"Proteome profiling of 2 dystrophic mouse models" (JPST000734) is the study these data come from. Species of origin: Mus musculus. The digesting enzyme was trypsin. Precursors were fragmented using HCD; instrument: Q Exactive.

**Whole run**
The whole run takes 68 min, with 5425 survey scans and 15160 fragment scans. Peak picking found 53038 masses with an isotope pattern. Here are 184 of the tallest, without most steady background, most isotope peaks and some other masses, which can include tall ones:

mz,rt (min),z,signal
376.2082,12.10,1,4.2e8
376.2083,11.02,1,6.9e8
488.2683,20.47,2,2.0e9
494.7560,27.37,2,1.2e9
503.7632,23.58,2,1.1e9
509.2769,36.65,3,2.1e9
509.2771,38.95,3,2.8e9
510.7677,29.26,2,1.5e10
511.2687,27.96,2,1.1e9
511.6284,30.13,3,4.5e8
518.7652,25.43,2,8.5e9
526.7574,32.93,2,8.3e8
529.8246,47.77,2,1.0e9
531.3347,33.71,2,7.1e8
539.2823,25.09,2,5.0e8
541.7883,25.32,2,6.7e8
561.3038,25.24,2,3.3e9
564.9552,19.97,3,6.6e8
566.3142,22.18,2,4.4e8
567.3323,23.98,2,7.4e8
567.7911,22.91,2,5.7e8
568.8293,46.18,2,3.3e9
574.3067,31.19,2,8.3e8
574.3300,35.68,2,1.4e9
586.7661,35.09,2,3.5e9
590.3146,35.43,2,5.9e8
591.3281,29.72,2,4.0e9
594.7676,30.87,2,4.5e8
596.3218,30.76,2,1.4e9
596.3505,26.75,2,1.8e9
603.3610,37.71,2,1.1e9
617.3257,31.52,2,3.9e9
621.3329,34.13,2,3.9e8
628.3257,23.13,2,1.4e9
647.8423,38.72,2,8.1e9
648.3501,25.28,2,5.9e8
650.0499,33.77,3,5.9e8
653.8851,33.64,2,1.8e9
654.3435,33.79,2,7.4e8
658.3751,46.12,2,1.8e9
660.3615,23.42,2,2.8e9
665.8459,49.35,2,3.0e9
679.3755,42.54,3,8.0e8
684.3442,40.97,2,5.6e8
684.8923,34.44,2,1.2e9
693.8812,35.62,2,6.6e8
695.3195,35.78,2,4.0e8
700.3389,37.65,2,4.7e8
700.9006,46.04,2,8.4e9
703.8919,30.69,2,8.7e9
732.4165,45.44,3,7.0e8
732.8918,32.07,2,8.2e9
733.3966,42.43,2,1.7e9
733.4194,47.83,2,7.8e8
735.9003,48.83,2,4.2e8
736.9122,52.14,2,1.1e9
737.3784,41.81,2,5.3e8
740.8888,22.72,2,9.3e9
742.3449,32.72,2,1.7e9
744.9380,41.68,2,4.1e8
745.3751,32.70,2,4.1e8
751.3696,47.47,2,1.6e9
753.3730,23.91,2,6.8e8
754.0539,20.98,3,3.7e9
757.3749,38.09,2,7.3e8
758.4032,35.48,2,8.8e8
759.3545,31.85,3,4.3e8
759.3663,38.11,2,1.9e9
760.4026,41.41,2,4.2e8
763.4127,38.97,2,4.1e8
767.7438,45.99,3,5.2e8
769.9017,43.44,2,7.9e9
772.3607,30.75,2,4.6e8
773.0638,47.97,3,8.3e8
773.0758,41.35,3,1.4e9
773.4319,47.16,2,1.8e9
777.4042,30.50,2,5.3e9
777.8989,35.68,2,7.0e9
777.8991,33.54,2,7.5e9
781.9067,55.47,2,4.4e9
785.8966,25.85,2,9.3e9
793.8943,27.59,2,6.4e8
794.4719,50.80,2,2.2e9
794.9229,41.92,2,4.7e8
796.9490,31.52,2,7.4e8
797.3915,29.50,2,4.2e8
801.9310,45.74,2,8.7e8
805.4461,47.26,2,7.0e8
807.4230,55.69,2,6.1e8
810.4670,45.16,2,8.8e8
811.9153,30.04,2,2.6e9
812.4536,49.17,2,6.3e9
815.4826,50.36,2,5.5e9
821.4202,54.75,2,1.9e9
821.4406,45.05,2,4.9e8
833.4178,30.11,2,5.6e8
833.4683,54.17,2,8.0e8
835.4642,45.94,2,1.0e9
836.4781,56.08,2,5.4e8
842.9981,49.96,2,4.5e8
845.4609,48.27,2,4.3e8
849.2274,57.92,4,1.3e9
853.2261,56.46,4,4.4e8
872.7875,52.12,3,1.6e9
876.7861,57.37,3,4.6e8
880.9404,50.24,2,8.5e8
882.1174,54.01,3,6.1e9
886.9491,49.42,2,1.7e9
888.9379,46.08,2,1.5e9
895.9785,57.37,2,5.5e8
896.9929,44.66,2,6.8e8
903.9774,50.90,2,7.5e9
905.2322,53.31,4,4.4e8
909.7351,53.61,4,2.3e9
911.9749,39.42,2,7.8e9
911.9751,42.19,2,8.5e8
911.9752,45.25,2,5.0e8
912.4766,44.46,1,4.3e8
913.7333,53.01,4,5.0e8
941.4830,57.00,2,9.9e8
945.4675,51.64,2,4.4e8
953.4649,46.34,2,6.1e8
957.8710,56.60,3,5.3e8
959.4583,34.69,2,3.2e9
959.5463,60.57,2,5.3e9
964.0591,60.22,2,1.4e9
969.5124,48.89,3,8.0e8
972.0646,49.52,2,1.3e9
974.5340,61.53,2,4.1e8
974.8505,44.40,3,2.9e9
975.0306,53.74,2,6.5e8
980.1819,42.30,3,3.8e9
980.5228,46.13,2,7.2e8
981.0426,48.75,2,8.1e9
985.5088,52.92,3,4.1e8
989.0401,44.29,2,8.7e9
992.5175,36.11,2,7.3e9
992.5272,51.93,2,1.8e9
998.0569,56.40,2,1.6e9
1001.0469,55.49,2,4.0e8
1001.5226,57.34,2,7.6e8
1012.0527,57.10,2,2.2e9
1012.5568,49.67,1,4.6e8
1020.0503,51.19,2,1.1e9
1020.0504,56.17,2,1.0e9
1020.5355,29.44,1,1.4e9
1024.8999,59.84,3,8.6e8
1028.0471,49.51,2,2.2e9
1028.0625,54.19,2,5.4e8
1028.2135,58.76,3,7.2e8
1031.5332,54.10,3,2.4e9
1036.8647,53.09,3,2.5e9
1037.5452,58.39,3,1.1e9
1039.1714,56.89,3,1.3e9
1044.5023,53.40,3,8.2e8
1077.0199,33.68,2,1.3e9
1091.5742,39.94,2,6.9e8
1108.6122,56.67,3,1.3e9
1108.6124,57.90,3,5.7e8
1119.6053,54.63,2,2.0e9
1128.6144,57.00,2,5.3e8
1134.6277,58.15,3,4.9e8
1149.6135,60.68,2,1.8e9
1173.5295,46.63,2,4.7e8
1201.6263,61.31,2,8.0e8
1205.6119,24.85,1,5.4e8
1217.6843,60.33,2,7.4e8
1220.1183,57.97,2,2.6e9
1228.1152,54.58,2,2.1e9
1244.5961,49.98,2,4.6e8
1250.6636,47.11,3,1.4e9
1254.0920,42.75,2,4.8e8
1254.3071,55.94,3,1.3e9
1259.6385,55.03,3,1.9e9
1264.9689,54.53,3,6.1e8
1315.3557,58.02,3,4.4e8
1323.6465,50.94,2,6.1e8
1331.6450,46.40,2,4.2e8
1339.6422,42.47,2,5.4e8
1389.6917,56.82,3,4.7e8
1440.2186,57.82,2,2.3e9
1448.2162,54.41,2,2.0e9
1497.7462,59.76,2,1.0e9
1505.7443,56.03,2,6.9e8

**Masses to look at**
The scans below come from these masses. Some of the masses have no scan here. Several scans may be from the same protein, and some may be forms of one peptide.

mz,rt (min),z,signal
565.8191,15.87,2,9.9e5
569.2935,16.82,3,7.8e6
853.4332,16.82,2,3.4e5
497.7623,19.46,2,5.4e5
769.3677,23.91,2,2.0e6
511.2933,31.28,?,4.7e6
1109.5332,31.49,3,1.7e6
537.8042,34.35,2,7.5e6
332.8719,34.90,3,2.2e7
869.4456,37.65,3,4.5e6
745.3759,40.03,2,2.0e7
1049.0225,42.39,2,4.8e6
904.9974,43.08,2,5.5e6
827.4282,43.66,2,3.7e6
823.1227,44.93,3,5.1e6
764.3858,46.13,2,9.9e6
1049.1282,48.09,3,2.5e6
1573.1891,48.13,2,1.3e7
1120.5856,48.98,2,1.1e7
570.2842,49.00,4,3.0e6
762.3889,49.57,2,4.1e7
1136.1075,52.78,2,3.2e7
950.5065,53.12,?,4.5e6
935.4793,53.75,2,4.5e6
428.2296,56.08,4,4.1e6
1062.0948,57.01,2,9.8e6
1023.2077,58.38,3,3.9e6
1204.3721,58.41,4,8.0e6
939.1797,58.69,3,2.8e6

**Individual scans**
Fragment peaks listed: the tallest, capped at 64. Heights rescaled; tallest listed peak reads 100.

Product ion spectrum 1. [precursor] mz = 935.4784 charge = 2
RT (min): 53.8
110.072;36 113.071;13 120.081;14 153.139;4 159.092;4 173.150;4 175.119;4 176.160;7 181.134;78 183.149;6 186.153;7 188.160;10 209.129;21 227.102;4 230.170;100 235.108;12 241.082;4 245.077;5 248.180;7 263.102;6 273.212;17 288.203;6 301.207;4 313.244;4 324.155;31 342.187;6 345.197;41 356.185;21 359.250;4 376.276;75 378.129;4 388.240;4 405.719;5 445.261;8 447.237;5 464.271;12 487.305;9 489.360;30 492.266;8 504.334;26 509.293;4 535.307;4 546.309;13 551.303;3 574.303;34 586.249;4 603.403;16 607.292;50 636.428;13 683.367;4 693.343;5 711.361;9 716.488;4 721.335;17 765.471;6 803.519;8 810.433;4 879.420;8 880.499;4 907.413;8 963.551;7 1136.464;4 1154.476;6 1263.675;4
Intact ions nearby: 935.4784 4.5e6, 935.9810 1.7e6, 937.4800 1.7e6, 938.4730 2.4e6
Proposed peptide: (tmt)-DFDNWC(cam)SLVQK(tmt)
Estimated confidence: 90%
Labelled peaks: y1 376.276, y2 504.334, y3 603.403, y4 716.488, y5 803.519, y6 963.551, y8 1263.675, b1 345.197, b2 492.266, b3 607.292, b4 721.335, b5 907.413, b7 1154.476, y1-NH3 359.250, y2-NH3 487.305, b7-H2O 1136.464, a2 464.271, a4 693.343, a5 879.420, Imm-F 120.081, Imm-W 159.092, whole tag 230.170

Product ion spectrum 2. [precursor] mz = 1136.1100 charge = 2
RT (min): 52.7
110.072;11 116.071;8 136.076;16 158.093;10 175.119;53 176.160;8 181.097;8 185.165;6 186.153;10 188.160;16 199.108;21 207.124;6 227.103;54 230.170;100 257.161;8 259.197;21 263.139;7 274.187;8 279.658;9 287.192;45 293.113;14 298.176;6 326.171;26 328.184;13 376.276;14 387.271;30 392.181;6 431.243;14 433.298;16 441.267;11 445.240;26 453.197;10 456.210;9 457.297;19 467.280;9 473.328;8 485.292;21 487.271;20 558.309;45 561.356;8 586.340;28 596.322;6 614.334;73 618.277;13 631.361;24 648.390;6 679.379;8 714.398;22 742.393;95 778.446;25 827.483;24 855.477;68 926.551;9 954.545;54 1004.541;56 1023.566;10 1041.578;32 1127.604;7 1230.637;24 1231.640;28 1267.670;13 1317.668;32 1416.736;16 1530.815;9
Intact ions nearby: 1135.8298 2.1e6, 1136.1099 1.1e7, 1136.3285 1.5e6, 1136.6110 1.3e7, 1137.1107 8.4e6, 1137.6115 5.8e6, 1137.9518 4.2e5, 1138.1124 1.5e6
Proposed peptide: (tmt)-GPTEQLVSPEPEVYEIVR
Estimated confidence: 99%
Labelled peaks: y1 175.119, y2 274.187, y3 387.271, y5 679.379, y6 778.446, y8 1004.541, y10 1230.637, y11 1317.668, y12 1416.736, b1 287.192, b3 485.292, b4 614.334, b5 742.393, b6 855.477, b7 954.545, b8 1041.578, b10 1267.670, y1-NH3 158.093, y2-NH3 257.161, b3-H2O 467.280, b4-H2O 596.322, b8-H2O 1023.566, a1 259.197, a3 457.297, a4 586.340, a5 714.398, a6 827.483, a7 926.551, precursor-NH3^2 1127.604, int(PT-H2O) 181.097, int(PT) 199.108, int(PE) 227.103, int(VY) 263.139, int(YE) 293.113, int(PEV) 326.171, int(EVY) 392.181, int(PEPE) 453.197, int(PTEQ) 456.210, int(PEVYE) 618.277, Imm-Y 136.076, whole tag 230.170, y10 iso1 1231.640

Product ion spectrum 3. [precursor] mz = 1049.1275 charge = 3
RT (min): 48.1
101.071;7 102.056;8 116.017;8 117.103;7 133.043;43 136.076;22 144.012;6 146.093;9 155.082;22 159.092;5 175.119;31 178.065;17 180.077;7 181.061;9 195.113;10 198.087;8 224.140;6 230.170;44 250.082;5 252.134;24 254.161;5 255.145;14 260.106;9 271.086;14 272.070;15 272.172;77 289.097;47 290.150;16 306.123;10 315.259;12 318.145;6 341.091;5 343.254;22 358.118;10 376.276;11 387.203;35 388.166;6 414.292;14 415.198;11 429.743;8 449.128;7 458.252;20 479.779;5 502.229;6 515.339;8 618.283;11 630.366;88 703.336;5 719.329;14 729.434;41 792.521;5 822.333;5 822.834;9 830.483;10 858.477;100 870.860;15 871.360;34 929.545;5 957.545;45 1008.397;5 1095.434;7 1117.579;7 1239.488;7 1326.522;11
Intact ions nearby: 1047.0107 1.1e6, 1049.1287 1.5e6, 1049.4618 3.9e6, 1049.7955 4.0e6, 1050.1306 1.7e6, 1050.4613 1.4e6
Proposed peptide: (tmt)-IATDVEVC(cam)QC(cam)PPGYSGSSC(cam)ETC(cam)WPR
Estimated confidence: 99%
Labelled peaks: y1 175.119, y2 272.172, y3 458.252, y4 618.283, y5 719.329, y7 1008.397, y8 1095.434, y10 1239.488, y11 1326.522, y14^2 822.333, y15^2 870.860, b1 343.254, b2 414.292, b3 515.339, b4 630.366, b5 729.434, b6 858.477, b7 957.545, b8 1117.579, y2-H2O 254.161, y2-NH3 255.145, a1 315.259, a6 830.483, a7 929.545, int(PG) 155.082, int(PP) 195.113, int(PPG) 252.134, int(VC(cam)) 260.106, int(C(cam)Q) 289.097, int(PGY) 318.145, int(VC(cam)Q) 388.166, int(PPGY) 415.198, int(C(cam)QC(cam)) 449.128, int(PPGYS) 502.229, Imm-Q 101.071, Imm-E 102.056, Imm-C(cam) 133.043, Imm-Y 136.076, Imm-W 159.092, whole tag 230.170, y14^2 iso1 822.834

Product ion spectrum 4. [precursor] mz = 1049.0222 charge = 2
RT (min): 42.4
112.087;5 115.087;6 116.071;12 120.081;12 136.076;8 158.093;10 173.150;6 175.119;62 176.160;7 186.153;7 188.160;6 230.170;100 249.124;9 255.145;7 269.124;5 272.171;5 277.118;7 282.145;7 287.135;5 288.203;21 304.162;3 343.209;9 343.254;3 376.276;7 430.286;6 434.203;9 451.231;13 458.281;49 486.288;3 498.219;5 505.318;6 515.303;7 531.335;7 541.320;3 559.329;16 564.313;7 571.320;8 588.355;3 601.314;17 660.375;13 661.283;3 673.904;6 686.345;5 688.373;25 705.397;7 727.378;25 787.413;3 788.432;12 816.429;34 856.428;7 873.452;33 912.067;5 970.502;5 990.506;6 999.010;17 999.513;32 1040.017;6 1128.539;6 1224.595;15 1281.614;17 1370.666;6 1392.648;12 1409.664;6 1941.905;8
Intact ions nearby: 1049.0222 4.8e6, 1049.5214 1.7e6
Proposed peptide: (tmt)-K(succ)TEQGPPSSEYIFER
Estimated confidence: 90%
Labelled peaks: y1 175.119, y2 304.162, y3 451.231, y4 564.313, y5 727.378, y6 856.428, y10 1224.595, y11 1281.614, y12 1409.664, b1 458.281, b2 559.329, b3 688.373, b4 816.429, b5 873.452, b6 970.502, b10 1370.666, y1-NH3 158.093, y2-NH3 287.135, y3-NH3 434.203, y12-NH3 1392.648, b2-H2O 541.320, a1 430.286, a2 531.335, a3 660.375, a4 788.432, precursor-H2O^2 1040.017, int(FE-CO) 249.124, int(FE) 277.118, int(PPS) 282.145, int(PPSSE) 498.219, int(PPSSEY) 661.283, Imm-R-NH3 112.087, Imm-F 120.081, Imm-Y 136.076, whole tag 230.170

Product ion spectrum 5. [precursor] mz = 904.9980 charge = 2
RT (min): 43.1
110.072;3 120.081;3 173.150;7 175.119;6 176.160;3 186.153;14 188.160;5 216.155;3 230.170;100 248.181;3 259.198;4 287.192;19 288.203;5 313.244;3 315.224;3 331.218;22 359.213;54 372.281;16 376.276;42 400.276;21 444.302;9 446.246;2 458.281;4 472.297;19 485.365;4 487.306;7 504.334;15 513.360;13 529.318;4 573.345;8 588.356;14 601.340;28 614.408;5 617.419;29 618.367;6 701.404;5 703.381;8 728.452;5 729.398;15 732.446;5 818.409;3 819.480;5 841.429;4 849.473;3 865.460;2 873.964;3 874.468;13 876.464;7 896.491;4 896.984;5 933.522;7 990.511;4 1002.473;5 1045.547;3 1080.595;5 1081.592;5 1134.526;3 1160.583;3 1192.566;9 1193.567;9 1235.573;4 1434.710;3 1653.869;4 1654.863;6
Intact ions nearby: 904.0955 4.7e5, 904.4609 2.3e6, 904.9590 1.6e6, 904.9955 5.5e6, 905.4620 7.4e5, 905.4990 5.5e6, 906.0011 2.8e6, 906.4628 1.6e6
Proposed peptide: (tmt)-ELEQFNSDIQK(tmt)
Estimated confidence: 99%
Labelled peaks: y1 376.276, y2 504.334, y3 617.419, y4 732.446, y5 819.480, y6 933.522, y7 1080.595, b1 359.213, b2 472.297, b3 601.340, b4 729.398, b5 876.464, b6 990.511, b8 1192.566, y2-NH3 487.306, a1 331.218, a2 444.302, a3 573.345, a4 701.404, Imm-F 120.081, whole tag 230.170, y7 iso1 1081.592, b8 iso1 1193.567

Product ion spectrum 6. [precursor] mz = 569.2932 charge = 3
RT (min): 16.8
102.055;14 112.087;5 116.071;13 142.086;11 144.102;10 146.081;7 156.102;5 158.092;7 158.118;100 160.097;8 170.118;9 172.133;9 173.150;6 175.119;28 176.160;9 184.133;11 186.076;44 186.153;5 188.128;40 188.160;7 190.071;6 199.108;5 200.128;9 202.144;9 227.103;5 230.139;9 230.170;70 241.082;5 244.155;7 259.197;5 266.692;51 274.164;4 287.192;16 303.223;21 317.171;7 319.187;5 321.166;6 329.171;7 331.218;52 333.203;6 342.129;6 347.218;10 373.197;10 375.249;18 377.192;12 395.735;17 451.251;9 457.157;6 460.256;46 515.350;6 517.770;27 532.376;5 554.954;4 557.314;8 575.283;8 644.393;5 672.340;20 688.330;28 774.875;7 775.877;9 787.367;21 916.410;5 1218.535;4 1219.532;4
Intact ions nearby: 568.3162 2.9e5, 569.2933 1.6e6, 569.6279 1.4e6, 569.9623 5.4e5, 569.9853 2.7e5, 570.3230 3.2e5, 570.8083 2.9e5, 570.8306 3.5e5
Proposed peptide: (tmt)-TPEDDEEEK(tmt)R
Estimated confidence: 99%
Labelled peaks: y1 175.119, y2 532.376, y2^2 266.692, y4^2 395.735, y5^2 460.256, y6^2 517.770, y7^2 575.283, y9^2 688.330, b1 331.218, b3 557.314, b4 672.340, b5 787.367, b6 916.410, y1-NH3 158.092, y2-NH3 515.350, y3-NH3 644.393, y5-H2O^2 451.251, a1 303.223, int(PED) 342.129, int(PEDD) 457.157, Imm-E 102.055, Imm-R-NH3 112.087, whole tag 230.170

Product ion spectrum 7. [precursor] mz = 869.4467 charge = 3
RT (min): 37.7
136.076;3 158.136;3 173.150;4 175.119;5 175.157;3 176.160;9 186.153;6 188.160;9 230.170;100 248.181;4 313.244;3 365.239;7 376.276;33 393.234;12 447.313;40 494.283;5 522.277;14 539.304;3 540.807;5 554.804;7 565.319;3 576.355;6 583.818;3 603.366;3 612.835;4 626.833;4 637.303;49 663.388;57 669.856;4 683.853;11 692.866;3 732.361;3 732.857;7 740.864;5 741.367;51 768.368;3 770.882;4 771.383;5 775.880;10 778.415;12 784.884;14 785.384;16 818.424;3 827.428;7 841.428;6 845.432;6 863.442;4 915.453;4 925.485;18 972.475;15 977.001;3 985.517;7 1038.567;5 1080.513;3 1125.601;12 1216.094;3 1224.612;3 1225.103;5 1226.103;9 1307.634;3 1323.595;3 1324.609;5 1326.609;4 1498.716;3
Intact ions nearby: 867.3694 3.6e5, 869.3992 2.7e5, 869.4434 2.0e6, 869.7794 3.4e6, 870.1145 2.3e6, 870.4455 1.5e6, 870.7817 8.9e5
Proposed peptide: (tmt)-YEDNK(tmt)GSNDSIFDSEAK(tmt)
Estimated confidence: 99%
Labelled peaks: y1 376.276, y2 447.313, y3 576.355, y4 663.388, y5 778.415, y6 925.485, y7 1038.567, y8 1125.601, y12 1498.716, y14^2 985.517, b1 393.234, b2 522.277, b3 637.303, b5^2 554.804, b7^2 626.833, b8^2 683.853, b9^2 741.367, b10^2 784.884, b11^2 841.428, b13^2 972.475, b15^2 1080.513, y12-H2O^2 740.864, y14-NH3^2 977.001, b9-H2O^2 732.361, b9-NH3^2 732.857, b10-H2O^2 775.880, a1 365.239, a2 494.283, precursor-H2O^3 863.442, Imm-Y 136.076, whole tag 230.170, b10^2 iso1 785.384

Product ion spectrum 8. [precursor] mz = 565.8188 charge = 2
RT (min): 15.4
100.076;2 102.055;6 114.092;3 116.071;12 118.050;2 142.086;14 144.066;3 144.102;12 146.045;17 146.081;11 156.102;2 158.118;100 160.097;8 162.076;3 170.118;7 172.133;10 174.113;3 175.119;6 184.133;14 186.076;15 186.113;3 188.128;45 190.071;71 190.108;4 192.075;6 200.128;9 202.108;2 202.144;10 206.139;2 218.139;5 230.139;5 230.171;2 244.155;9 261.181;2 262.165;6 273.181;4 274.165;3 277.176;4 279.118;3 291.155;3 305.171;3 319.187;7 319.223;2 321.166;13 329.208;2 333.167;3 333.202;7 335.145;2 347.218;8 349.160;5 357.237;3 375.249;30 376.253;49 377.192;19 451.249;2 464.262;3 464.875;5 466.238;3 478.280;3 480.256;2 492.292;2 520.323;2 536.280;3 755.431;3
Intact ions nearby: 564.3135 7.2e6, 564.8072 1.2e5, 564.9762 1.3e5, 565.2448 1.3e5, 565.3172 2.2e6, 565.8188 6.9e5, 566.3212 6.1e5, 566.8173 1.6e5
Proposed peptide: no peptide assigned

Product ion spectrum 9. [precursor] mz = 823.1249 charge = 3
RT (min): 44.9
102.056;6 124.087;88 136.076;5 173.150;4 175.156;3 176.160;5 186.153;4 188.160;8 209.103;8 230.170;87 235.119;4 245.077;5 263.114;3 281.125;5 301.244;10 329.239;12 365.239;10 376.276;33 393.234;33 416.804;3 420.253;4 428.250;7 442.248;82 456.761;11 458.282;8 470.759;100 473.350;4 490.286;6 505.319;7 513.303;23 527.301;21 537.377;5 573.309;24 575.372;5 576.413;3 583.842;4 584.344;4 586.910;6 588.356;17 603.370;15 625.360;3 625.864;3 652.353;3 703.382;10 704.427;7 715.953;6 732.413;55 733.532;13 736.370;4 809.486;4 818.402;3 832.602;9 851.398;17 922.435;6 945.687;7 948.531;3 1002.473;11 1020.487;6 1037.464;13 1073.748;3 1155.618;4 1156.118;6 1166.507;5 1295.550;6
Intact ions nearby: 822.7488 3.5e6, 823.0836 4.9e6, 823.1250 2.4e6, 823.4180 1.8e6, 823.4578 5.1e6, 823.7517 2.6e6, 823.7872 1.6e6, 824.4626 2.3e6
Proposed peptide: (tmt)-VEDYDADEEVQLVK(tmt)K(tmt)
Estimated confidence: 99%
Labelled peaks: y1 376.276, y2 733.532, y3 832.602, y3^2 416.804, y4 945.687, y4^2 473.350, y5 1073.748, y5^2 537.377, y6^2 586.910, y8^2 715.953, b1 329.239, b2 458.282, b3 573.309, b4 736.370, b5 851.398, b6 922.435, b7 1037.464, b8 1166.507, b9 1295.550, a1 301.244, Imm-E 102.056, Imm-Y 136.076, whole tag 230.170

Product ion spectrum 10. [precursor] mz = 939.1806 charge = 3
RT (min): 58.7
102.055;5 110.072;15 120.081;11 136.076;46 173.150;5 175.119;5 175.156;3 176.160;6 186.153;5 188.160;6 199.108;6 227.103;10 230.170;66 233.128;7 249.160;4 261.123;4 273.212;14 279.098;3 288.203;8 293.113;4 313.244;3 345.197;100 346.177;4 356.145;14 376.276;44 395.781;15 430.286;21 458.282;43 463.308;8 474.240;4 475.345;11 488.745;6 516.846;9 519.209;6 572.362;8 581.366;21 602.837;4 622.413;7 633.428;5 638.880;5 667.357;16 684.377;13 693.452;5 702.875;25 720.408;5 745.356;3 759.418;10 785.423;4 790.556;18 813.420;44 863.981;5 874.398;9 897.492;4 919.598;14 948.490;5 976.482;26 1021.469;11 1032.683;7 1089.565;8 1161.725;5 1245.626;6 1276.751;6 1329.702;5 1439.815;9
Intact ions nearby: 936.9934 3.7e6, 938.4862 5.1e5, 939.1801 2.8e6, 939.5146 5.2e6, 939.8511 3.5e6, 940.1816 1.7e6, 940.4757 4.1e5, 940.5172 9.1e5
Proposed peptide: (tmt)-DLPEEYLSSIYDEIEGK(tmt)K(tmt)
Estimated confidence: 99%
Labelled peaks: y1 376.276, y3 790.556, y3^2 395.781, y4 919.598, y5 1032.683, y5^2 516.846, y6 1161.725, y6^2 581.366, y7 1276.751, y7^2 638.880, y8 1439.815, y8^2 720.408, y11^2 863.981, b1 345.197, b2 458.282, b4 684.377, b5 813.420, b6 976.482, b7 1089.565, y6-H2O^2 572.362, b9-H2O 1245.626, a2 430.286, a5 785.423, a6 948.490, int(PE-CO) 199.108, int(PE) 227.103, int(YD) 279.098, int(EY) 293.113, int(PEE) 356.145, int(PEEY) 519.209, Imm-E 102.055, Imm-Y 136.076, whole tag 230.170

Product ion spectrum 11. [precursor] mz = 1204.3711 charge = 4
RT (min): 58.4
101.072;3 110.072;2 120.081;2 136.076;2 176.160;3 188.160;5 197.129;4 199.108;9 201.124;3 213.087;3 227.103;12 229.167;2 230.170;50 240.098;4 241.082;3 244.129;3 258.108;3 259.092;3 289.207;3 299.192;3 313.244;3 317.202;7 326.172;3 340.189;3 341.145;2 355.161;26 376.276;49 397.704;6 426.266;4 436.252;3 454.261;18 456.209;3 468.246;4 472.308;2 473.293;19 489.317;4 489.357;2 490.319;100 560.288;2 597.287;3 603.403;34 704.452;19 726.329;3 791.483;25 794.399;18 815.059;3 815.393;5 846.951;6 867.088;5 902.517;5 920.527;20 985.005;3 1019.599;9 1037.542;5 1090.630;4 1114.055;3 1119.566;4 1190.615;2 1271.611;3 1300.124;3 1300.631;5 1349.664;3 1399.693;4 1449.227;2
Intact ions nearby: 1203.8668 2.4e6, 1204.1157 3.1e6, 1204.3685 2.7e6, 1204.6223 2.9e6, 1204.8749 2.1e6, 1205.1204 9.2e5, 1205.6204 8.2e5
Proposed peptide: (tmt)-SHPQDPIDTK(tmt)DFEQEC(cam)GVGVVVTPEQIEEAVESTINK(tmt) via the M+2 peak
Estimated confidence: 90%
Other contenders: (tmt)-SHPQDPIDTK(tmt)DFEQ(deam)EC(cam)GVGVVVTPEQIEEAVESTINK(tmt) via the M+1 peak 5%
The 1 Da shift has two readings: isotope or deamidation.
Labelled peaks (first sequence): y1 376.276, y2 490.319, y3 603.403, y4 704.452, y5 791.483, y6 920.527, y7 1019.599, y8 1090.630, b1 317.202, b2 454.261, b4^2 340.189, b5 794.399, b5^2 397.704, b8 1119.566, b8^2 560.288, b11^2 846.951, b13^2 985.005, b17^3 815.059, b18^2 1271.611, b19^2 1300.124, b19^3 867.088, b20^2 1349.664, y2-H2O 472.308, y2-NH3 473.293, y6-H2O 902.517, b2-H2O 436.252, a1 289.207, a2 426.266, int(TP) 199.108, int(VT) 201.124, int(DP) 213.087, int(PE) 227.103, int(EQ-H2O) 240.098, int(EE-H2O) 241.082, int(EQ) 258.108, int(EE) 259.092, int(DPI) 326.172, int(PQD) 341.145, int(PEQ) 355.161, int(TPEQ) 456.209, int(PEQI) 468.246, int(PEQIE) 597.287, int(PEQIEE) 726.329, Imm-Q 101.072, Imm-H 110.072, Imm-F 120.081, whole tag 230.170, b17^3 iso1 815.393, b19^2 iso1 1300.631

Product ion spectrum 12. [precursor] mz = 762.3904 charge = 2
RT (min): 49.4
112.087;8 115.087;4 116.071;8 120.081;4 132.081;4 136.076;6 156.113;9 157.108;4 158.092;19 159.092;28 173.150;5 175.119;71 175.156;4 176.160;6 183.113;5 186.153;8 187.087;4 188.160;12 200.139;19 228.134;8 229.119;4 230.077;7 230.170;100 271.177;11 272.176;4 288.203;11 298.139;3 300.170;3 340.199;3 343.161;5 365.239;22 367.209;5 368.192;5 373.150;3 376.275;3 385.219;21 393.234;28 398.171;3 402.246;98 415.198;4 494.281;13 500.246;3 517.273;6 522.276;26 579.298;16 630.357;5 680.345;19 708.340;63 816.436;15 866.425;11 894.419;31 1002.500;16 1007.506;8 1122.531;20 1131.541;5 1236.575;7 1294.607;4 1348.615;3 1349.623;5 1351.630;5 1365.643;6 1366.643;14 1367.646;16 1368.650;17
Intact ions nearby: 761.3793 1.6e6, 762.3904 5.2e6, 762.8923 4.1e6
Proposed peptide: (tmt)-YEGEWLDNLR
Estimated confidence: 99%
Labelled peaks: y1 175.119, y2 288.203, y3 402.246, y4 517.273, y5 630.357, y6 816.436, y8 1002.500, y9 1131.541, b1 393.234, b2 522.276, b3 579.298, b4 708.340, b5 894.419, b6 1007.506, b7 1122.531, b8 1236.575, y1-H2O 157.108, y1-NH3 158.092, y2-NH3 271.177, y3-NH3 385.219, y4-NH3 500.246, a1 365.239, a2 494.281, a4 680.345, a5 866.425, int(NL-CO) 200.139, int(NL) 228.134, int(LD) 229.119, int(DN) 230.077, int(WL-CO) 272.176, int(WL) 300.170, int(LDN) 343.161, int(GEW) 373.150, int(WLD) 415.198, Imm-R-NH3 112.087, Imm-Y 136.076, Imm-W 159.092, whole tag 230.170

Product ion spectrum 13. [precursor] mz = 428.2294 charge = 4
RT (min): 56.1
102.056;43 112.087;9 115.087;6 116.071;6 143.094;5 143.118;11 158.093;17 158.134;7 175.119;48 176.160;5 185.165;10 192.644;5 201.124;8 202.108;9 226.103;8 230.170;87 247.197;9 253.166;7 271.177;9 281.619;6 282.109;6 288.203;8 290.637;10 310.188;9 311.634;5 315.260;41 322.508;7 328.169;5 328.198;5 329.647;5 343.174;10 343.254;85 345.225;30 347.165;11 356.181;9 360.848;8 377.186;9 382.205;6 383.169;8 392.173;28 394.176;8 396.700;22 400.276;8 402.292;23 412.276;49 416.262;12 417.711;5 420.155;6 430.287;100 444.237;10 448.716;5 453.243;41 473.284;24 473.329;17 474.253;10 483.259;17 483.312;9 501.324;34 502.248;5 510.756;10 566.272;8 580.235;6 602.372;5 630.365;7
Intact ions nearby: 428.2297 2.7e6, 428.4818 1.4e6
Proposed peptide: (tmt)-LSAEDLVLEGAGLR with a calcium ion in place of two protons (+37.947 Da); the site is not settled
Estimated confidence: 90%
Labelled peaks: y1 175.119, y2 288.203, y3 345.225, y4 416.262, y5 473.284, y7^2 377.186, y9^2 483.259, b1 343.254, b2 430.287, b3 501.324, b4 630.365, y1-NH3 158.093, y2-NH3 271.177, y3-NH3 328.198, y6-H2O^2 311.634, y8-H2O^2 417.711, y9-H2O^2 474.253, b2-H2O 412.276, b3-H2O 483.312, a1 315.260, a2 402.292, a3 473.329, a4 602.372, Imm-E 102.056, Imm-R-NH3 112.087, whole tag 230.170

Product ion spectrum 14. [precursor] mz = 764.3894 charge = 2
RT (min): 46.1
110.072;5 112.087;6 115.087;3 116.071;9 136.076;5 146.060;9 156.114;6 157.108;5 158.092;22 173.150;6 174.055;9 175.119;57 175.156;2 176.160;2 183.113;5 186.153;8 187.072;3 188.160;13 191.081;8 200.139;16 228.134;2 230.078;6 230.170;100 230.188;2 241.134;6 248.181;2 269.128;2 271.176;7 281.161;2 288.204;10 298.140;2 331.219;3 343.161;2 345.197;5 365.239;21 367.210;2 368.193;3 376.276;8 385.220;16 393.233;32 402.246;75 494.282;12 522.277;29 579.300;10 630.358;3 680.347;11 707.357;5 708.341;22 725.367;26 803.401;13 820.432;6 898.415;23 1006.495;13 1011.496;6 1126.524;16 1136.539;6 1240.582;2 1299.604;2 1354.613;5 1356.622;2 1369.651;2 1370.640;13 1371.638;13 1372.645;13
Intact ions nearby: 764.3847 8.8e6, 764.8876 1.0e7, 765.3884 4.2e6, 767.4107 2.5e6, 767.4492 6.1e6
Against scan 12, the neutral mass is about 4.00 Da heavier. Shared peaks include that scan's b1, b2, b3, b4, y1, y2, y3 and y5. Shifted by that mass: scan 12's b5 to 898.415, b6 to 1011.496, b7 to 1126.524, y6 to 820.432, y8 to 1006.495.
Proposed peptide: (tmt)-YEGEW(kyn)LDNLR
Estimated confidence: 90%
Labelled peaks: y1 175.119, y2 288.204, y3 402.246, y5 630.358, y6 820.432, y8 1006.495, b1 393.233, b2 522.277, b3 579.300, b4 708.341, b5 898.415, b6 1011.496, b7 1126.524, y1-H2O 157.108, y1-NH3 158.092, y2-NH3 271.176, y3-NH3 385.220, y6-NH3 803.401, a1 365.239, a2 494.282, a4 680.347, int(EG) 187.072, int(NL-CO) 200.139, int(NL) 228.134, int(DN) 230.078, int(LDN) 343.161, Imm-R-NH3 112.087, Imm-Y 136.076, whole tag 230.170

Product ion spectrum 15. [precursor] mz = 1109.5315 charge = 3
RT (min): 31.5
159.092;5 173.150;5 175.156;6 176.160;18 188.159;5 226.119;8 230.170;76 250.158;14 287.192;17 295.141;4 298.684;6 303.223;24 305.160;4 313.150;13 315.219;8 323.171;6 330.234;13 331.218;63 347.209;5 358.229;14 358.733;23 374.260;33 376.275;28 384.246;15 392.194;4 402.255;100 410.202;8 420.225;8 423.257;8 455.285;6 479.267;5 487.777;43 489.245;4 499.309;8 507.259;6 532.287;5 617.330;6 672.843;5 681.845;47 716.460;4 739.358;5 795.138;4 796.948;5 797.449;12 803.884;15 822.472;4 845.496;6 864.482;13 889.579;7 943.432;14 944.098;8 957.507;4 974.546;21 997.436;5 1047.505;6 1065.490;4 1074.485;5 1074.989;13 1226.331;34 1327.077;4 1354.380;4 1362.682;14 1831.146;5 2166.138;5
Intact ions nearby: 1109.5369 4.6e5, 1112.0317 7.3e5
Proposed peptide: (tmt)-TAPPPQSPSSPGSGQDEDWSDEESPRK(tmt)
Estimated confidence: 99%
Labelled peaks: y1 376.275, y3^2 315.219, y4 716.460, y4^2 358.733, y5 845.496, y5^2 423.257, y6 974.546, y6^2 487.777, y9 1362.682, y9^2 681.845, y10^2 739.358, y11^2 803.884, y17^2 1074.485, y24^3 943.432, b1 331.218, b2 402.255, b3 499.309, y6-NH3^2 479.267, y9-H2O^2 672.843, y17-H2O^2 1065.490, b2-H2O 384.246, a1 303.223, a2 374.260, int(PQ) 226.119, int(PQS-H2O) 295.141, int(PQS) 313.150, int(PPQ) 323.171, int(PPQS) 410.202, int(PPPQ) 420.225, int(PPPQS) 507.259, Imm-W 159.092, whole tag 230.170, y17^2 iso1 1074.989

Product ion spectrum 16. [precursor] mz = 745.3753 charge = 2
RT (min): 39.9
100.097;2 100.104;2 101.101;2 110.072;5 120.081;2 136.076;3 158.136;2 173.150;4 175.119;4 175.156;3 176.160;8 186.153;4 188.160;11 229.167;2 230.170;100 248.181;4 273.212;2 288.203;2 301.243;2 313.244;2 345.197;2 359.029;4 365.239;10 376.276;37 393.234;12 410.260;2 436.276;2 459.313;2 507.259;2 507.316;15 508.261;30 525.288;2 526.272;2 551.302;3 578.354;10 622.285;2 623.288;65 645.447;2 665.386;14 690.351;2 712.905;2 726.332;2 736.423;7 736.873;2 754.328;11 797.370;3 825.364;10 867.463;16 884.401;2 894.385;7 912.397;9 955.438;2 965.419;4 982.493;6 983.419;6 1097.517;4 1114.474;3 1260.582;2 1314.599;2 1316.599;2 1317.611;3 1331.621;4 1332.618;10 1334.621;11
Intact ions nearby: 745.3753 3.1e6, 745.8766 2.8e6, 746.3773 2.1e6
Proposed peptide: (tmt)-YDDMASAMK(tmt)
Estimated confidence: 99%
Labelled peaks: y1 376.276, y2 507.316, y3 578.354, y4 665.386, y5 736.423, y6 867.463, y7 982.493, y8 1097.517, b1 393.234, b2 508.261, b3 623.288, b4 754.328, b5 825.364, b6 912.397, b8 1114.474, b6-H2O 894.385, b7-H2O 965.419, a1 365.239, a4 726.332, a5 797.370, a6 884.401, Imm-Y 136.076, whole tag 230.170

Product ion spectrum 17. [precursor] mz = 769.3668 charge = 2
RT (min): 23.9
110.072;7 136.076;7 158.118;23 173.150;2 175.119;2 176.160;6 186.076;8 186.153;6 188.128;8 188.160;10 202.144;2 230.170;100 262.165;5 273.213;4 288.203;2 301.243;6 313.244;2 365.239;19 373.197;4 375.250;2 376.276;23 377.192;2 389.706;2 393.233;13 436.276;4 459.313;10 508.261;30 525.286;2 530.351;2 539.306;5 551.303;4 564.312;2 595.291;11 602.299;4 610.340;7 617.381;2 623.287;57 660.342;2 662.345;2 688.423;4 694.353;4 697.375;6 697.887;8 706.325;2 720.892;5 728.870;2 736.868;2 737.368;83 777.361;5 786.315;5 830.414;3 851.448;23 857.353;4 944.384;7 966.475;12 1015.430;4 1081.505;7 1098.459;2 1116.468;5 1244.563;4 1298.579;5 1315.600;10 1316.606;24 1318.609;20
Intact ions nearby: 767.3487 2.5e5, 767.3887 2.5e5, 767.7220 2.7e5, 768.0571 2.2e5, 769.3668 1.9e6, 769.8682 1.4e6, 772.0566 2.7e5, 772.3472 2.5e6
Relative to scan 16, this peptide measures about 47.98 Da heavier. Shared peaks include scan 16's b1, b2, b3 and y1.
Proposed peptide: (tmt)-YDDM(diox)ASAM(ox)K(tmt)
Estimated confidence: 90%
Labelled peaks: y1 376.276, b1 393.233, b2 508.261, b3 623.287, b4 786.315, b5 857.353, b6 944.384, b7 1015.430, y2-CH4SO 459.313, y3-CH4SO 530.351, y4-CH4SO 617.381, y5-CH4SO 688.423, y6-CH4SO 851.448, y7-CH4SO 966.475, y8-CH4SO 1081.505, b8-CH4SO 1098.459, a1 365.239, a3 595.291, precursor-CH4SO^2 737.368, Imm-Y 136.076, whole tag 230.170

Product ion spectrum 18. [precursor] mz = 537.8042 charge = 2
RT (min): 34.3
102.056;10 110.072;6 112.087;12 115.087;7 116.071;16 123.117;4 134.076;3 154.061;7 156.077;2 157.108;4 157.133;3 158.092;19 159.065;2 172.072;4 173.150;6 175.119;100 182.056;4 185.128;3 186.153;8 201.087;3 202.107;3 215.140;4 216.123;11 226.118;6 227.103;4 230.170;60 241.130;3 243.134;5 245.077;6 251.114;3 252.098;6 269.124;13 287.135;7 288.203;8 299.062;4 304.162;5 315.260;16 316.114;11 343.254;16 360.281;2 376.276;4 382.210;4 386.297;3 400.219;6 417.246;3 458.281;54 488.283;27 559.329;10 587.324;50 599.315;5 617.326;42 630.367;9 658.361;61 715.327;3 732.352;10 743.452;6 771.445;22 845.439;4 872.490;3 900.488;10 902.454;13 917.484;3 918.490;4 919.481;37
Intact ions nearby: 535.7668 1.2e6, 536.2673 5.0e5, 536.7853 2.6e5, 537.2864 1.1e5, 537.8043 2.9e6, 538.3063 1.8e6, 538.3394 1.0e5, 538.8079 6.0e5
Proposed peptide: (tmt)-IDEALER
Estimated confidence: 99%
Labelled peaks: y1 175.119, y2 304.162, y3 417.246, y4 488.283, y5 617.326, y6 732.352, b1 343.254, b2 458.281, b3 587.324, b4 658.361, b5 771.445, b6 900.488, y1-H2O 157.108, y1-NH3 158.092, y2-NH3 287.135, y3-NH3 400.219, y5-H2O 599.315, y6-NH3 715.327, a1 315.260, a3 559.329, a4 630.367, a5 743.452, a6 872.490, int(AL-CO) 157.133, int(AL) 185.128, int(EA) 201.087, int(LE-CO) 215.140, int(LE) 243.134, int(DE) 245.077, int(DEA) 316.114, Imm-E 102.056, Imm-R-NH3 112.087, whole tag 230.170

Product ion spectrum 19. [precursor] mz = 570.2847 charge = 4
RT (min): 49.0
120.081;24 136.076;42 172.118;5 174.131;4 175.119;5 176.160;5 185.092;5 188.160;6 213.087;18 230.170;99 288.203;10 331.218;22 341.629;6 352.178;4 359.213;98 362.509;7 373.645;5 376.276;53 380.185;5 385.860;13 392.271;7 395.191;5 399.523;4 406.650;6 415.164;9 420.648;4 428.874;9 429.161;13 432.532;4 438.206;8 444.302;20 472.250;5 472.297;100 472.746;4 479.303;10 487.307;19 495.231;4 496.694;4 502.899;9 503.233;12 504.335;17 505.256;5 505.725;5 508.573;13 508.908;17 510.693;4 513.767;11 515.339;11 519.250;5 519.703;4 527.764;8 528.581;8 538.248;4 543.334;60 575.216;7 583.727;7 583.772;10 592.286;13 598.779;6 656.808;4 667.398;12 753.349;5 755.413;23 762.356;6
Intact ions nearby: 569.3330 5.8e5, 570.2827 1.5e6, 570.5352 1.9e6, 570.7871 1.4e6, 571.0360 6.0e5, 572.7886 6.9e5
Proposed peptide: (tmt)-ELAPDFYQPGPEYQK(tmt) + a calcium ion in place of two protons (+37.947 Da) (site open)
Estimated confidence: 90%
Labelled peaks: y1 376.276, y2 504.335, y3 667.398, y10^2 762.356, b1 359.213, b2 472.297, b3 543.334, b5 755.413, y2-NH3 487.307, y8-NH3^2 598.779, y10-H2O^2 753.349, a1 331.218, a2 444.302, a3 515.339, int(PD-CO) 185.092, int(PD) 213.087, Imm-F 120.081, Imm-Y 136.076, whole tag 230.170

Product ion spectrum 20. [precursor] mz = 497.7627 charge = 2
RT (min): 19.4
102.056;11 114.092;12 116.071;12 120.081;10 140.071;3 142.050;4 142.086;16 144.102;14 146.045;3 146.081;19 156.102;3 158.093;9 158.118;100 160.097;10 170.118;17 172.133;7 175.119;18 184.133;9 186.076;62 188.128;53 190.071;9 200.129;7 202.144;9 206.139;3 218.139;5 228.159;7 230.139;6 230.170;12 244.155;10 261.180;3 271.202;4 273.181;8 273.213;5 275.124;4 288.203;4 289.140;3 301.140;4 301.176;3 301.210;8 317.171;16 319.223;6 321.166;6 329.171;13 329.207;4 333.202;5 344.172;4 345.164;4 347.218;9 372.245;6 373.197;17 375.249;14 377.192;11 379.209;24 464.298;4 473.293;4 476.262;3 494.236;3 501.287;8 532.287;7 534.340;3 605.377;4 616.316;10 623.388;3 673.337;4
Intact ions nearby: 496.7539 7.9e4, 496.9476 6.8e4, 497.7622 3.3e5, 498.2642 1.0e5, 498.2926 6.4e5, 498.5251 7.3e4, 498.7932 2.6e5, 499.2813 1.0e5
Proposed peptide: (tmt)-AAEDGFR
Estimated confidence: 98%
Labelled peaks: y1 175.119, y3 379.209, y4 494.236, b1 301.210, b2 372.245, b3 501.287, b4 616.316, b5 673.337, y1-NH3 158.093, a1 273.213, a3 473.293, Imm-E 102.056, Imm-F 120.081, whole tag 230.170

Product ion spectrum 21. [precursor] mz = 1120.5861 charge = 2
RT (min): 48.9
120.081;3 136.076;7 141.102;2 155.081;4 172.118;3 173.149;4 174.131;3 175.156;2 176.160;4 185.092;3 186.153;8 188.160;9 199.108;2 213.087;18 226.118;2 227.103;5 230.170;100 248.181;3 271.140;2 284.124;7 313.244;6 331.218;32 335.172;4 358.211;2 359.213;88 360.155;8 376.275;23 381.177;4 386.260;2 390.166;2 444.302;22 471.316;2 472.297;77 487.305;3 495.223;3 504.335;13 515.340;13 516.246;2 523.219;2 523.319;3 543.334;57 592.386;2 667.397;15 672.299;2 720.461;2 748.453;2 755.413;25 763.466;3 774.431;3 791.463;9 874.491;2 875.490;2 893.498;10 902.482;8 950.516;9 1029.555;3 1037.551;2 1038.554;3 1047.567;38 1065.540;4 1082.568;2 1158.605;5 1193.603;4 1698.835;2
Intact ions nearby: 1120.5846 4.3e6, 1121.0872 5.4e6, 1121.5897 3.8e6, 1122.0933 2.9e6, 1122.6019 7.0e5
Against scan 19, this peptide measures about 37.95 Da lighter. Shared peaks include scan 19's b1, b2, b3, b5, y1, y2 and y3.
Proposed peptide: (tmt)-ELAPDFYQPGPEYQK(tmt)
Estimated confidence: 99%
Labelled peaks: y1 376.275, y2 504.335, y3 667.397, y5 893.498, y6 950.516, y7 1047.567, b1 359.213, b2 472.297, b3 543.334, b5 755.413, b6 902.482, b7 1065.540, b8 1193.603, y2-NH3 487.305, y5-H2O 875.490, y7-H2O 1029.555, y8-NH3 1158.605, a1 331.218, a2 444.302, a3 515.340, a6 874.491, a7 1037.551, int(PG) 155.081, int(PD-CO) 185.092, int(PE-CO) 199.108, int(PD) 213.087, int(QP) 226.118, int(PE) 227.103, int(APD) 284.124, int(PDF) 360.155, int(PGPE) 381.177, int(PEY) 390.166, int(PDFY) 523.219, int(PGPEYQ) 672.299, Imm-F 120.081, Imm-Y 136.076, whole tag 230.170

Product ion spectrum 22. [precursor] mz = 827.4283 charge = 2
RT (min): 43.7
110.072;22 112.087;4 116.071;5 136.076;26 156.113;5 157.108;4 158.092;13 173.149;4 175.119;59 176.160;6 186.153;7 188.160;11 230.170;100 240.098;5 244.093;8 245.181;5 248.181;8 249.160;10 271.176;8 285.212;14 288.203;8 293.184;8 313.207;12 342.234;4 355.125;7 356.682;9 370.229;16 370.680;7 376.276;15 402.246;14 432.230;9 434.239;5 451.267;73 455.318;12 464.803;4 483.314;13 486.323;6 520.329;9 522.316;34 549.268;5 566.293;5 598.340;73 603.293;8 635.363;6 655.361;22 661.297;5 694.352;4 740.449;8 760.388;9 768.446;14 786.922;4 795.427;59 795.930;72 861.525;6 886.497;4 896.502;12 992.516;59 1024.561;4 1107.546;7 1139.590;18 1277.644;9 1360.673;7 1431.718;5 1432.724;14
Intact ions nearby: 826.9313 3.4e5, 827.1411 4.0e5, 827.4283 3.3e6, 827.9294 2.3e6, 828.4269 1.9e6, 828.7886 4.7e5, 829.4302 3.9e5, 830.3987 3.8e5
Proposed peptide: (tmt)-M(ox)GLDGLQQDYIR
Estimated confidence: 99%
Labelled peaks: y1 175.119, y2 288.203, y3 451.267, y4 566.293, y5 694.352, y8 992.516, y9 1107.546, y11 1277.644, y1-H2O 157.108, y1-NH3 158.092, y2-NH3 271.176, y3-NH3 434.239, y4-NH3 549.268, b2-CH4SO 370.229, b3-CH4SO 483.314, b4-CH4SO 598.340, b5-CH4SO 655.361, b6-CH4SO 768.446, b7-CH4SO 896.502, b8-CH4SO 1024.561, b9-CH4SO 1139.590, precursor-CH4SO^2 795.427, Imm-R-NH3 112.087, Imm-Y 136.076, whole tag 230.170, precursor-CH4SO^2 iso1 795.930

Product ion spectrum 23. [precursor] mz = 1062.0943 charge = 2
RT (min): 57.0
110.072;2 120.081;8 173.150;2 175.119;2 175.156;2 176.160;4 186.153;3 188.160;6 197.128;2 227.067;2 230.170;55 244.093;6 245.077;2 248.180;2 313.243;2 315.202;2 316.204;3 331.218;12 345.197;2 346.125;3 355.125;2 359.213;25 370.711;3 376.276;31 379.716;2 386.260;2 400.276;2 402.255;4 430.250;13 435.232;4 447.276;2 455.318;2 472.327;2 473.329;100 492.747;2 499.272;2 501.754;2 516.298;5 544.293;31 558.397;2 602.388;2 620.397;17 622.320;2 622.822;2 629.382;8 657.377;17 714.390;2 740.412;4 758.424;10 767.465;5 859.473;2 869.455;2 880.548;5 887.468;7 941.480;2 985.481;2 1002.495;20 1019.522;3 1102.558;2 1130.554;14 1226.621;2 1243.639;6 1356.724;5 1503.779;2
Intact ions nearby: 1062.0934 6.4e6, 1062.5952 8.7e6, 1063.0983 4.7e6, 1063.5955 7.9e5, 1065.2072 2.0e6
Proposed peptide: (tmt)-EANLTEDQILFFPK(tmt)
Estimated confidence: 99%
Labelled peaks: y1 376.276, y2 473.329, y3 620.397, y4 767.465, y5 880.548, b1 359.213, b2 430.250, b3 544.293, b4 657.377, b5 758.424, b6 887.468, b7 1002.495, b8 1130.554, b9 1243.639, b10 1356.724, b11 1503.779, y2-H2O 455.318, y3-H2O 602.388, b5-H2O 740.412, b6-H2O 869.455, b9-NH3 1226.621, a1 331.218, a2 402.255, a3 516.298, a4 629.382, a6 859.473, a8 1102.558, int(ED-H2O) 227.067, int(DQ) 244.093, int(ED) 245.077, int(TED) 346.125, Imm-F 120.081, whole tag 230.170

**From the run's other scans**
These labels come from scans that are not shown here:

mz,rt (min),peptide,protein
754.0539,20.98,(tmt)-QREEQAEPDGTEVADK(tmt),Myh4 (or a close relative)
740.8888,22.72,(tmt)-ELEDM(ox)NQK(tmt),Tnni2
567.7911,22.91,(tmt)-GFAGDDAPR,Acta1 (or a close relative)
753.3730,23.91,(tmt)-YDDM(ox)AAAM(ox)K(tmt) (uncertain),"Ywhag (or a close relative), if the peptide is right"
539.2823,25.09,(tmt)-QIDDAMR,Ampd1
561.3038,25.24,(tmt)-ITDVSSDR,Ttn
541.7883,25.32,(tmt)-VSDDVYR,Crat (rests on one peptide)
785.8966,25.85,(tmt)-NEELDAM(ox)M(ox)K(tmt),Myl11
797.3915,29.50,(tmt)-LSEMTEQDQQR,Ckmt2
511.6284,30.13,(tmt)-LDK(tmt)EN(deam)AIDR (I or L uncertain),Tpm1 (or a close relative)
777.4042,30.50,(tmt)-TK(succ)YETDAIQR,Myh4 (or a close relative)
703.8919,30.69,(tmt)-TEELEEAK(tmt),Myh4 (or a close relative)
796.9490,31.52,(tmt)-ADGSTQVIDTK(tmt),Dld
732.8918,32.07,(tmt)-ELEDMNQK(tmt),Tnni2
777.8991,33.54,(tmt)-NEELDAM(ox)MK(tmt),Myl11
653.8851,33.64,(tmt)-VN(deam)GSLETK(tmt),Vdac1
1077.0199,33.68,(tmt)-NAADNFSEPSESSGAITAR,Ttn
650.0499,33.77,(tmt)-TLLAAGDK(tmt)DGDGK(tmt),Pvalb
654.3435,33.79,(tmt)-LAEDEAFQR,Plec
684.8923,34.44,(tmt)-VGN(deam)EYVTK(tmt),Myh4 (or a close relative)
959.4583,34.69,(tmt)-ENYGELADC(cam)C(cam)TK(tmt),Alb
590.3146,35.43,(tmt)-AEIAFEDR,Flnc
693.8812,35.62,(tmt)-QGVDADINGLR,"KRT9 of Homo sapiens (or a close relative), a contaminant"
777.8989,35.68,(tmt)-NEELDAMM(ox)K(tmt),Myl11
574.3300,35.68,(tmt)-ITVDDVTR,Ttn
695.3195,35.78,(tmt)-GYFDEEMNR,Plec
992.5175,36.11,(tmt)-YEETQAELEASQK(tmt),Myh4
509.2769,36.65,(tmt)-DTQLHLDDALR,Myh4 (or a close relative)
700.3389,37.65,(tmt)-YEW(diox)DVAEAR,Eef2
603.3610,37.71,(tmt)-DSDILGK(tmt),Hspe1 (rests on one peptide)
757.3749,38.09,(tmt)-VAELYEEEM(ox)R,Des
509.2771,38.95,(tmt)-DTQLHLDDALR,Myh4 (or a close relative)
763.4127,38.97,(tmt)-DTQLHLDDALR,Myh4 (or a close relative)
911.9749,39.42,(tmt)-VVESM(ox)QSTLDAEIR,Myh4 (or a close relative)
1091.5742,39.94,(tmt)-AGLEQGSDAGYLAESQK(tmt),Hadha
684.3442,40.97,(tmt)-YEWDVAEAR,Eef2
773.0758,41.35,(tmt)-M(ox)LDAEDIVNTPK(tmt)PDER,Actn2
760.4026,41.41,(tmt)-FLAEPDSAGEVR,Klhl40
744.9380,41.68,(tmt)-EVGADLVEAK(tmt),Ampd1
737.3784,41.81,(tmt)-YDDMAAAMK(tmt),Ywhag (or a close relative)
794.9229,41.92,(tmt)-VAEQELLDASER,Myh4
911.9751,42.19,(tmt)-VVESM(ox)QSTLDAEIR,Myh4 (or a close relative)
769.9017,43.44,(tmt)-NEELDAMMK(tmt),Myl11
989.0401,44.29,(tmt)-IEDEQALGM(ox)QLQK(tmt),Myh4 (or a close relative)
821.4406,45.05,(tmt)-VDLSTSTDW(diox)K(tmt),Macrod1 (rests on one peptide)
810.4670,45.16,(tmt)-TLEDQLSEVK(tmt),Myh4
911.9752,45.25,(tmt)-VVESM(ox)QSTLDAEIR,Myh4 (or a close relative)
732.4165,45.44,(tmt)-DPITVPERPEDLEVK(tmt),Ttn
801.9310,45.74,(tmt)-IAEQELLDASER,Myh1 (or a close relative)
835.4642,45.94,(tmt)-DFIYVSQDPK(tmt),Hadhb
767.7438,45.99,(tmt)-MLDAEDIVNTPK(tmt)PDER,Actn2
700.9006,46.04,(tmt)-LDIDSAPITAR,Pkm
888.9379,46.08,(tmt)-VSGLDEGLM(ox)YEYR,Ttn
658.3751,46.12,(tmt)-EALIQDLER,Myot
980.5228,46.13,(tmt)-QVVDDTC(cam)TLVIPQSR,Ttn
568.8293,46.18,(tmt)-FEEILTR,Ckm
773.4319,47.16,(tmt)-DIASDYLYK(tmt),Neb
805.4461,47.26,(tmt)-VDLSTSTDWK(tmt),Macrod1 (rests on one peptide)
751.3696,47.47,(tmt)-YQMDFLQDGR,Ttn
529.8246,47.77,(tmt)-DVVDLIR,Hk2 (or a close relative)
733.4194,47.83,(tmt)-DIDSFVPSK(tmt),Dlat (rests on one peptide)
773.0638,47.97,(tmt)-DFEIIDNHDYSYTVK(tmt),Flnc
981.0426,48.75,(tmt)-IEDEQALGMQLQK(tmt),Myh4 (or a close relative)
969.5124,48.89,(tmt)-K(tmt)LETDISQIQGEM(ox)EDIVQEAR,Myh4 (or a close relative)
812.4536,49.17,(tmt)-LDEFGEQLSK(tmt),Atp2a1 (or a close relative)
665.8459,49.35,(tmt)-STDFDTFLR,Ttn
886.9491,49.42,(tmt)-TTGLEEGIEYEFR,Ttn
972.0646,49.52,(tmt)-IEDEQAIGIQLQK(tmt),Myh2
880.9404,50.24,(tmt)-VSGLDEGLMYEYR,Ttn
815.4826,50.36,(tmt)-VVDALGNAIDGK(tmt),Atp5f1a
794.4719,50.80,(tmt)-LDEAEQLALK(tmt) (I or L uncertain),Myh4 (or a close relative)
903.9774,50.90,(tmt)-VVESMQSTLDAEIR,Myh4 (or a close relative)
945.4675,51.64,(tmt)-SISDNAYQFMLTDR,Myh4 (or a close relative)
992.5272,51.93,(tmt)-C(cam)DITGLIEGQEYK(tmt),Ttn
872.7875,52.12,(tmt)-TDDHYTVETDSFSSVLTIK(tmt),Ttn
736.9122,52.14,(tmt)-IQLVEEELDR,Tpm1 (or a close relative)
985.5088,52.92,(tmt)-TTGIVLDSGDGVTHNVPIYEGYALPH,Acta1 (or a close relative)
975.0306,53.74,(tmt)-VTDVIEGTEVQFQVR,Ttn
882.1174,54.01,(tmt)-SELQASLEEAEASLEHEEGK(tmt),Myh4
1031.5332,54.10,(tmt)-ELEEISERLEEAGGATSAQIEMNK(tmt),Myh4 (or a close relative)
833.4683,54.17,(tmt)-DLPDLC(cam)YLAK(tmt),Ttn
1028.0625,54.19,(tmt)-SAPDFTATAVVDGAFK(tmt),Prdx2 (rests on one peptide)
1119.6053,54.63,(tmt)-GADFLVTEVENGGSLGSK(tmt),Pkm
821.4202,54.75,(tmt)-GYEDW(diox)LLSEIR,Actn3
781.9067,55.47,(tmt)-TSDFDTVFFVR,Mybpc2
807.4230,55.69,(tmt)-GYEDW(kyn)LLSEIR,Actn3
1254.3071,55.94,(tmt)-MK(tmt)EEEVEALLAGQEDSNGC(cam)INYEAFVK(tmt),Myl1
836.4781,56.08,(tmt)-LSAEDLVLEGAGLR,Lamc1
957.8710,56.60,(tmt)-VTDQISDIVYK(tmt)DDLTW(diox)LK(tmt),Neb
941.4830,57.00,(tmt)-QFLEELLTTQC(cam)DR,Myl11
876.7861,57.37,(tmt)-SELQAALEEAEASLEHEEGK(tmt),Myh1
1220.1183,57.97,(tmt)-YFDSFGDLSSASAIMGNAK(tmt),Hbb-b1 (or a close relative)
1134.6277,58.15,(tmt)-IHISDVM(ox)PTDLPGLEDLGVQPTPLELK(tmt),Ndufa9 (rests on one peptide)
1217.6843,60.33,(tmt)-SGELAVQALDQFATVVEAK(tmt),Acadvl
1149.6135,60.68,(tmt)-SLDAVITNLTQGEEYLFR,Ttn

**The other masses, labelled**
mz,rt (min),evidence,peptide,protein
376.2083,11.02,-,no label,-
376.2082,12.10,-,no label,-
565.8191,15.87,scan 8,no label,-
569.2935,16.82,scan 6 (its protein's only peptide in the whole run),(tmt)-TPEDDEEEK(tmt)R,Spg7 (rests on one peptide)
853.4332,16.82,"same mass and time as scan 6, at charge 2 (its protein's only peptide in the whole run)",(tmt)-TPEDDEEEK(tmt)R,Spg7 (rests on one peptide)
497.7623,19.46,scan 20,(tmt)-AAEDGFR,Pacsin3
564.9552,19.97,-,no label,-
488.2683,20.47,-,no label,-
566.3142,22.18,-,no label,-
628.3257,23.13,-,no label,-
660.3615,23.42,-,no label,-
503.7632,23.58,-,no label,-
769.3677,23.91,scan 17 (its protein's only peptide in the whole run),(tmt)-YDDM(diox)ASAM(ox)K(tmt),Ywhah (rests on one peptide)
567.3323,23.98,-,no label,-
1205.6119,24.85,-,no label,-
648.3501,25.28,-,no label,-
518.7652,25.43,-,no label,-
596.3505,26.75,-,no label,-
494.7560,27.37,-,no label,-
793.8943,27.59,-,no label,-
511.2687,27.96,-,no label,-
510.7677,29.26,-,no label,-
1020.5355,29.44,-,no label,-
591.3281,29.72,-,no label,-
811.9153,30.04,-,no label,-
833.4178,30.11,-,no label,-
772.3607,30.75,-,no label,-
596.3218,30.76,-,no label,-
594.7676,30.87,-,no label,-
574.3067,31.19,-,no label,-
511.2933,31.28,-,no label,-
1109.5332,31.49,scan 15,(tmt)-TAPPPQSPSSPGSGQDEDWSDEESPRK(tmt),Pacsin3
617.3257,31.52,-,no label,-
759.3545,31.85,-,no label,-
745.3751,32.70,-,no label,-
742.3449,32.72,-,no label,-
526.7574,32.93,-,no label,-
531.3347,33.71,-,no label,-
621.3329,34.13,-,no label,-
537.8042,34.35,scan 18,(tmt)-IDEALER,Dmd
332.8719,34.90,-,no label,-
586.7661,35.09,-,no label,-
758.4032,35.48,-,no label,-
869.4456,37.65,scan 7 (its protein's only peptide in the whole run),(tmt)-YEDNK(tmt)GSNDSIFDSEAK(tmt),Pitpnc1 (rests on one peptide)
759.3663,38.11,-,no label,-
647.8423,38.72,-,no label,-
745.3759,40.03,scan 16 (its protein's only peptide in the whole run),(tmt)-YDDMASAMK(tmt),Ywhah (rests on one peptide)
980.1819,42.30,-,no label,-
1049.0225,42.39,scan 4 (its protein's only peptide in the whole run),(tmt)-K(succ)TEQGPPSSEYIFER,Oat (rests on one peptide)
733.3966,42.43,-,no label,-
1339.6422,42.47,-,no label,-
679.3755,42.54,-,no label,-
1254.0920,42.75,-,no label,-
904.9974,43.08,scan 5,(tmt)-ELEQFNSDIQK(tmt),Dmd
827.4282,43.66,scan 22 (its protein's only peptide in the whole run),(tmt)-M(ox)GLDGLQQDYIR,Atp2c1 (rests on one peptide)
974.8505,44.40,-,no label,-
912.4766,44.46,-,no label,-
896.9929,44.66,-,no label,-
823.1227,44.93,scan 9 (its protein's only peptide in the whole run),(tmt)-VEDYDADEEVQLVK(tmt)K(tmt),Bcam (rests on one peptide)
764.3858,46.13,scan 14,(tmt)-YEGEW(kyn)LDNLR,Jph2
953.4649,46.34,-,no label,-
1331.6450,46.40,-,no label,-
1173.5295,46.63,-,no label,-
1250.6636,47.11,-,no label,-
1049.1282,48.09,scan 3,(tmt)-IATDVEVC(cam)QC(cam)PPGYSGSSC(cam)ETC(cam)WPR,Lama2
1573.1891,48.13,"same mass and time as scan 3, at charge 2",(tmt)-IATDVEVC(cam)QC(cam)PPGYSGSSC(cam)ETC(cam)WPR,Lama2
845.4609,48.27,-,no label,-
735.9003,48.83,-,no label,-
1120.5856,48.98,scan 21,(tmt)-ELAPDFYQPGPEYQK(tmt),Jph2
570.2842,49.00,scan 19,"(tmt)-ELAPDFYQPGPEYQK(tmt), carrying a calcium ion in place of two protons (+37.947 Da) at an undetermined site",Jph2
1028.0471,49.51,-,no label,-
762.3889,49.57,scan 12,(tmt)-YEGEWLDNLR,Jph2
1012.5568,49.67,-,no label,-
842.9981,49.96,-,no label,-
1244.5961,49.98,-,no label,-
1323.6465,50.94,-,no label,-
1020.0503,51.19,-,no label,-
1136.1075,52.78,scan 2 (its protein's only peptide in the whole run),(tmt)-GPTEQLVSPEPEVYEIVR,Ppm1b (rests on one peptide)
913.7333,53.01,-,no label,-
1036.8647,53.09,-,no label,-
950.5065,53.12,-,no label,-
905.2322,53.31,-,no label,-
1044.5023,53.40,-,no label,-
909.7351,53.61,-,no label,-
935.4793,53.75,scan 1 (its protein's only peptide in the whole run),(tmt)-DFDNWC(cam)SLVQK(tmt),Atg4a (rests on one peptide)
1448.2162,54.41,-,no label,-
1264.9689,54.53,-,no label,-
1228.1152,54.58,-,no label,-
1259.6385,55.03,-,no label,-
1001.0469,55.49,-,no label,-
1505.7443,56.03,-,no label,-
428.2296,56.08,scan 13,(tmt)-LSAEDLVLEGAGLR with a calcium ion in place of two protons (+37.947 Da) (unlocalised),Lamc1
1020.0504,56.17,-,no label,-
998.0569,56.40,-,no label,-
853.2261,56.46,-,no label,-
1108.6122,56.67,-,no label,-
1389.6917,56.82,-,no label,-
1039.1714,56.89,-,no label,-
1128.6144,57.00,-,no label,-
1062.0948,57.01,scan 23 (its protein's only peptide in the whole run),(tmt)-EANLTEDQILFFPK(tmt),C8g (rests on one peptide)
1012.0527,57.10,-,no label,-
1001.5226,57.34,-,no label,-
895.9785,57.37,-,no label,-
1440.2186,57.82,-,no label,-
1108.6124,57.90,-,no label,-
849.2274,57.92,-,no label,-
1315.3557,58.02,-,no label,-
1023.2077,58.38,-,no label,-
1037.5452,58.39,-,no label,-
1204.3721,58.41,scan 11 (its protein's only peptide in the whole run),(tmt)-SHPQDPIDTK(tmt)DFEQEC(cam)GVGVVVTPEQIEEAVESTINK(tmt) via the M+2 peak,Qars1 (rests on one peptide)
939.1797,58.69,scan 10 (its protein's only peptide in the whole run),(tmt)-DLPEEYLSSIYDEIEGK(tmt)K(tmt),Arfgef2 (rests on one peptide)
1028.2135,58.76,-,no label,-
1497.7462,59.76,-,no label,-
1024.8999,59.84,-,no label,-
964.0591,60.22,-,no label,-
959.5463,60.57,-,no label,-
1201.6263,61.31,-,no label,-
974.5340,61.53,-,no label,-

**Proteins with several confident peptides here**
- Scans 5 and 18: 2 peptides of Dystrophin (Dmd, P11531). These scans cover residues 1784-1794 and 2922-2928 of its 3678 residues.
- Scans 12, 14, 19 and 21: 2 peptides of Junctophilin-2 (Jph2, Q9ET78). These scans cover residues 308-317 and 415-429 of its 696 residues.
- Scans 15 and 20: 2 peptides of Protein kinase C and casein kinase II substrate protein 3 (Pacsin3, Q99JB8). These scans cover residues 131-137 and 335-361 of its 424 residues.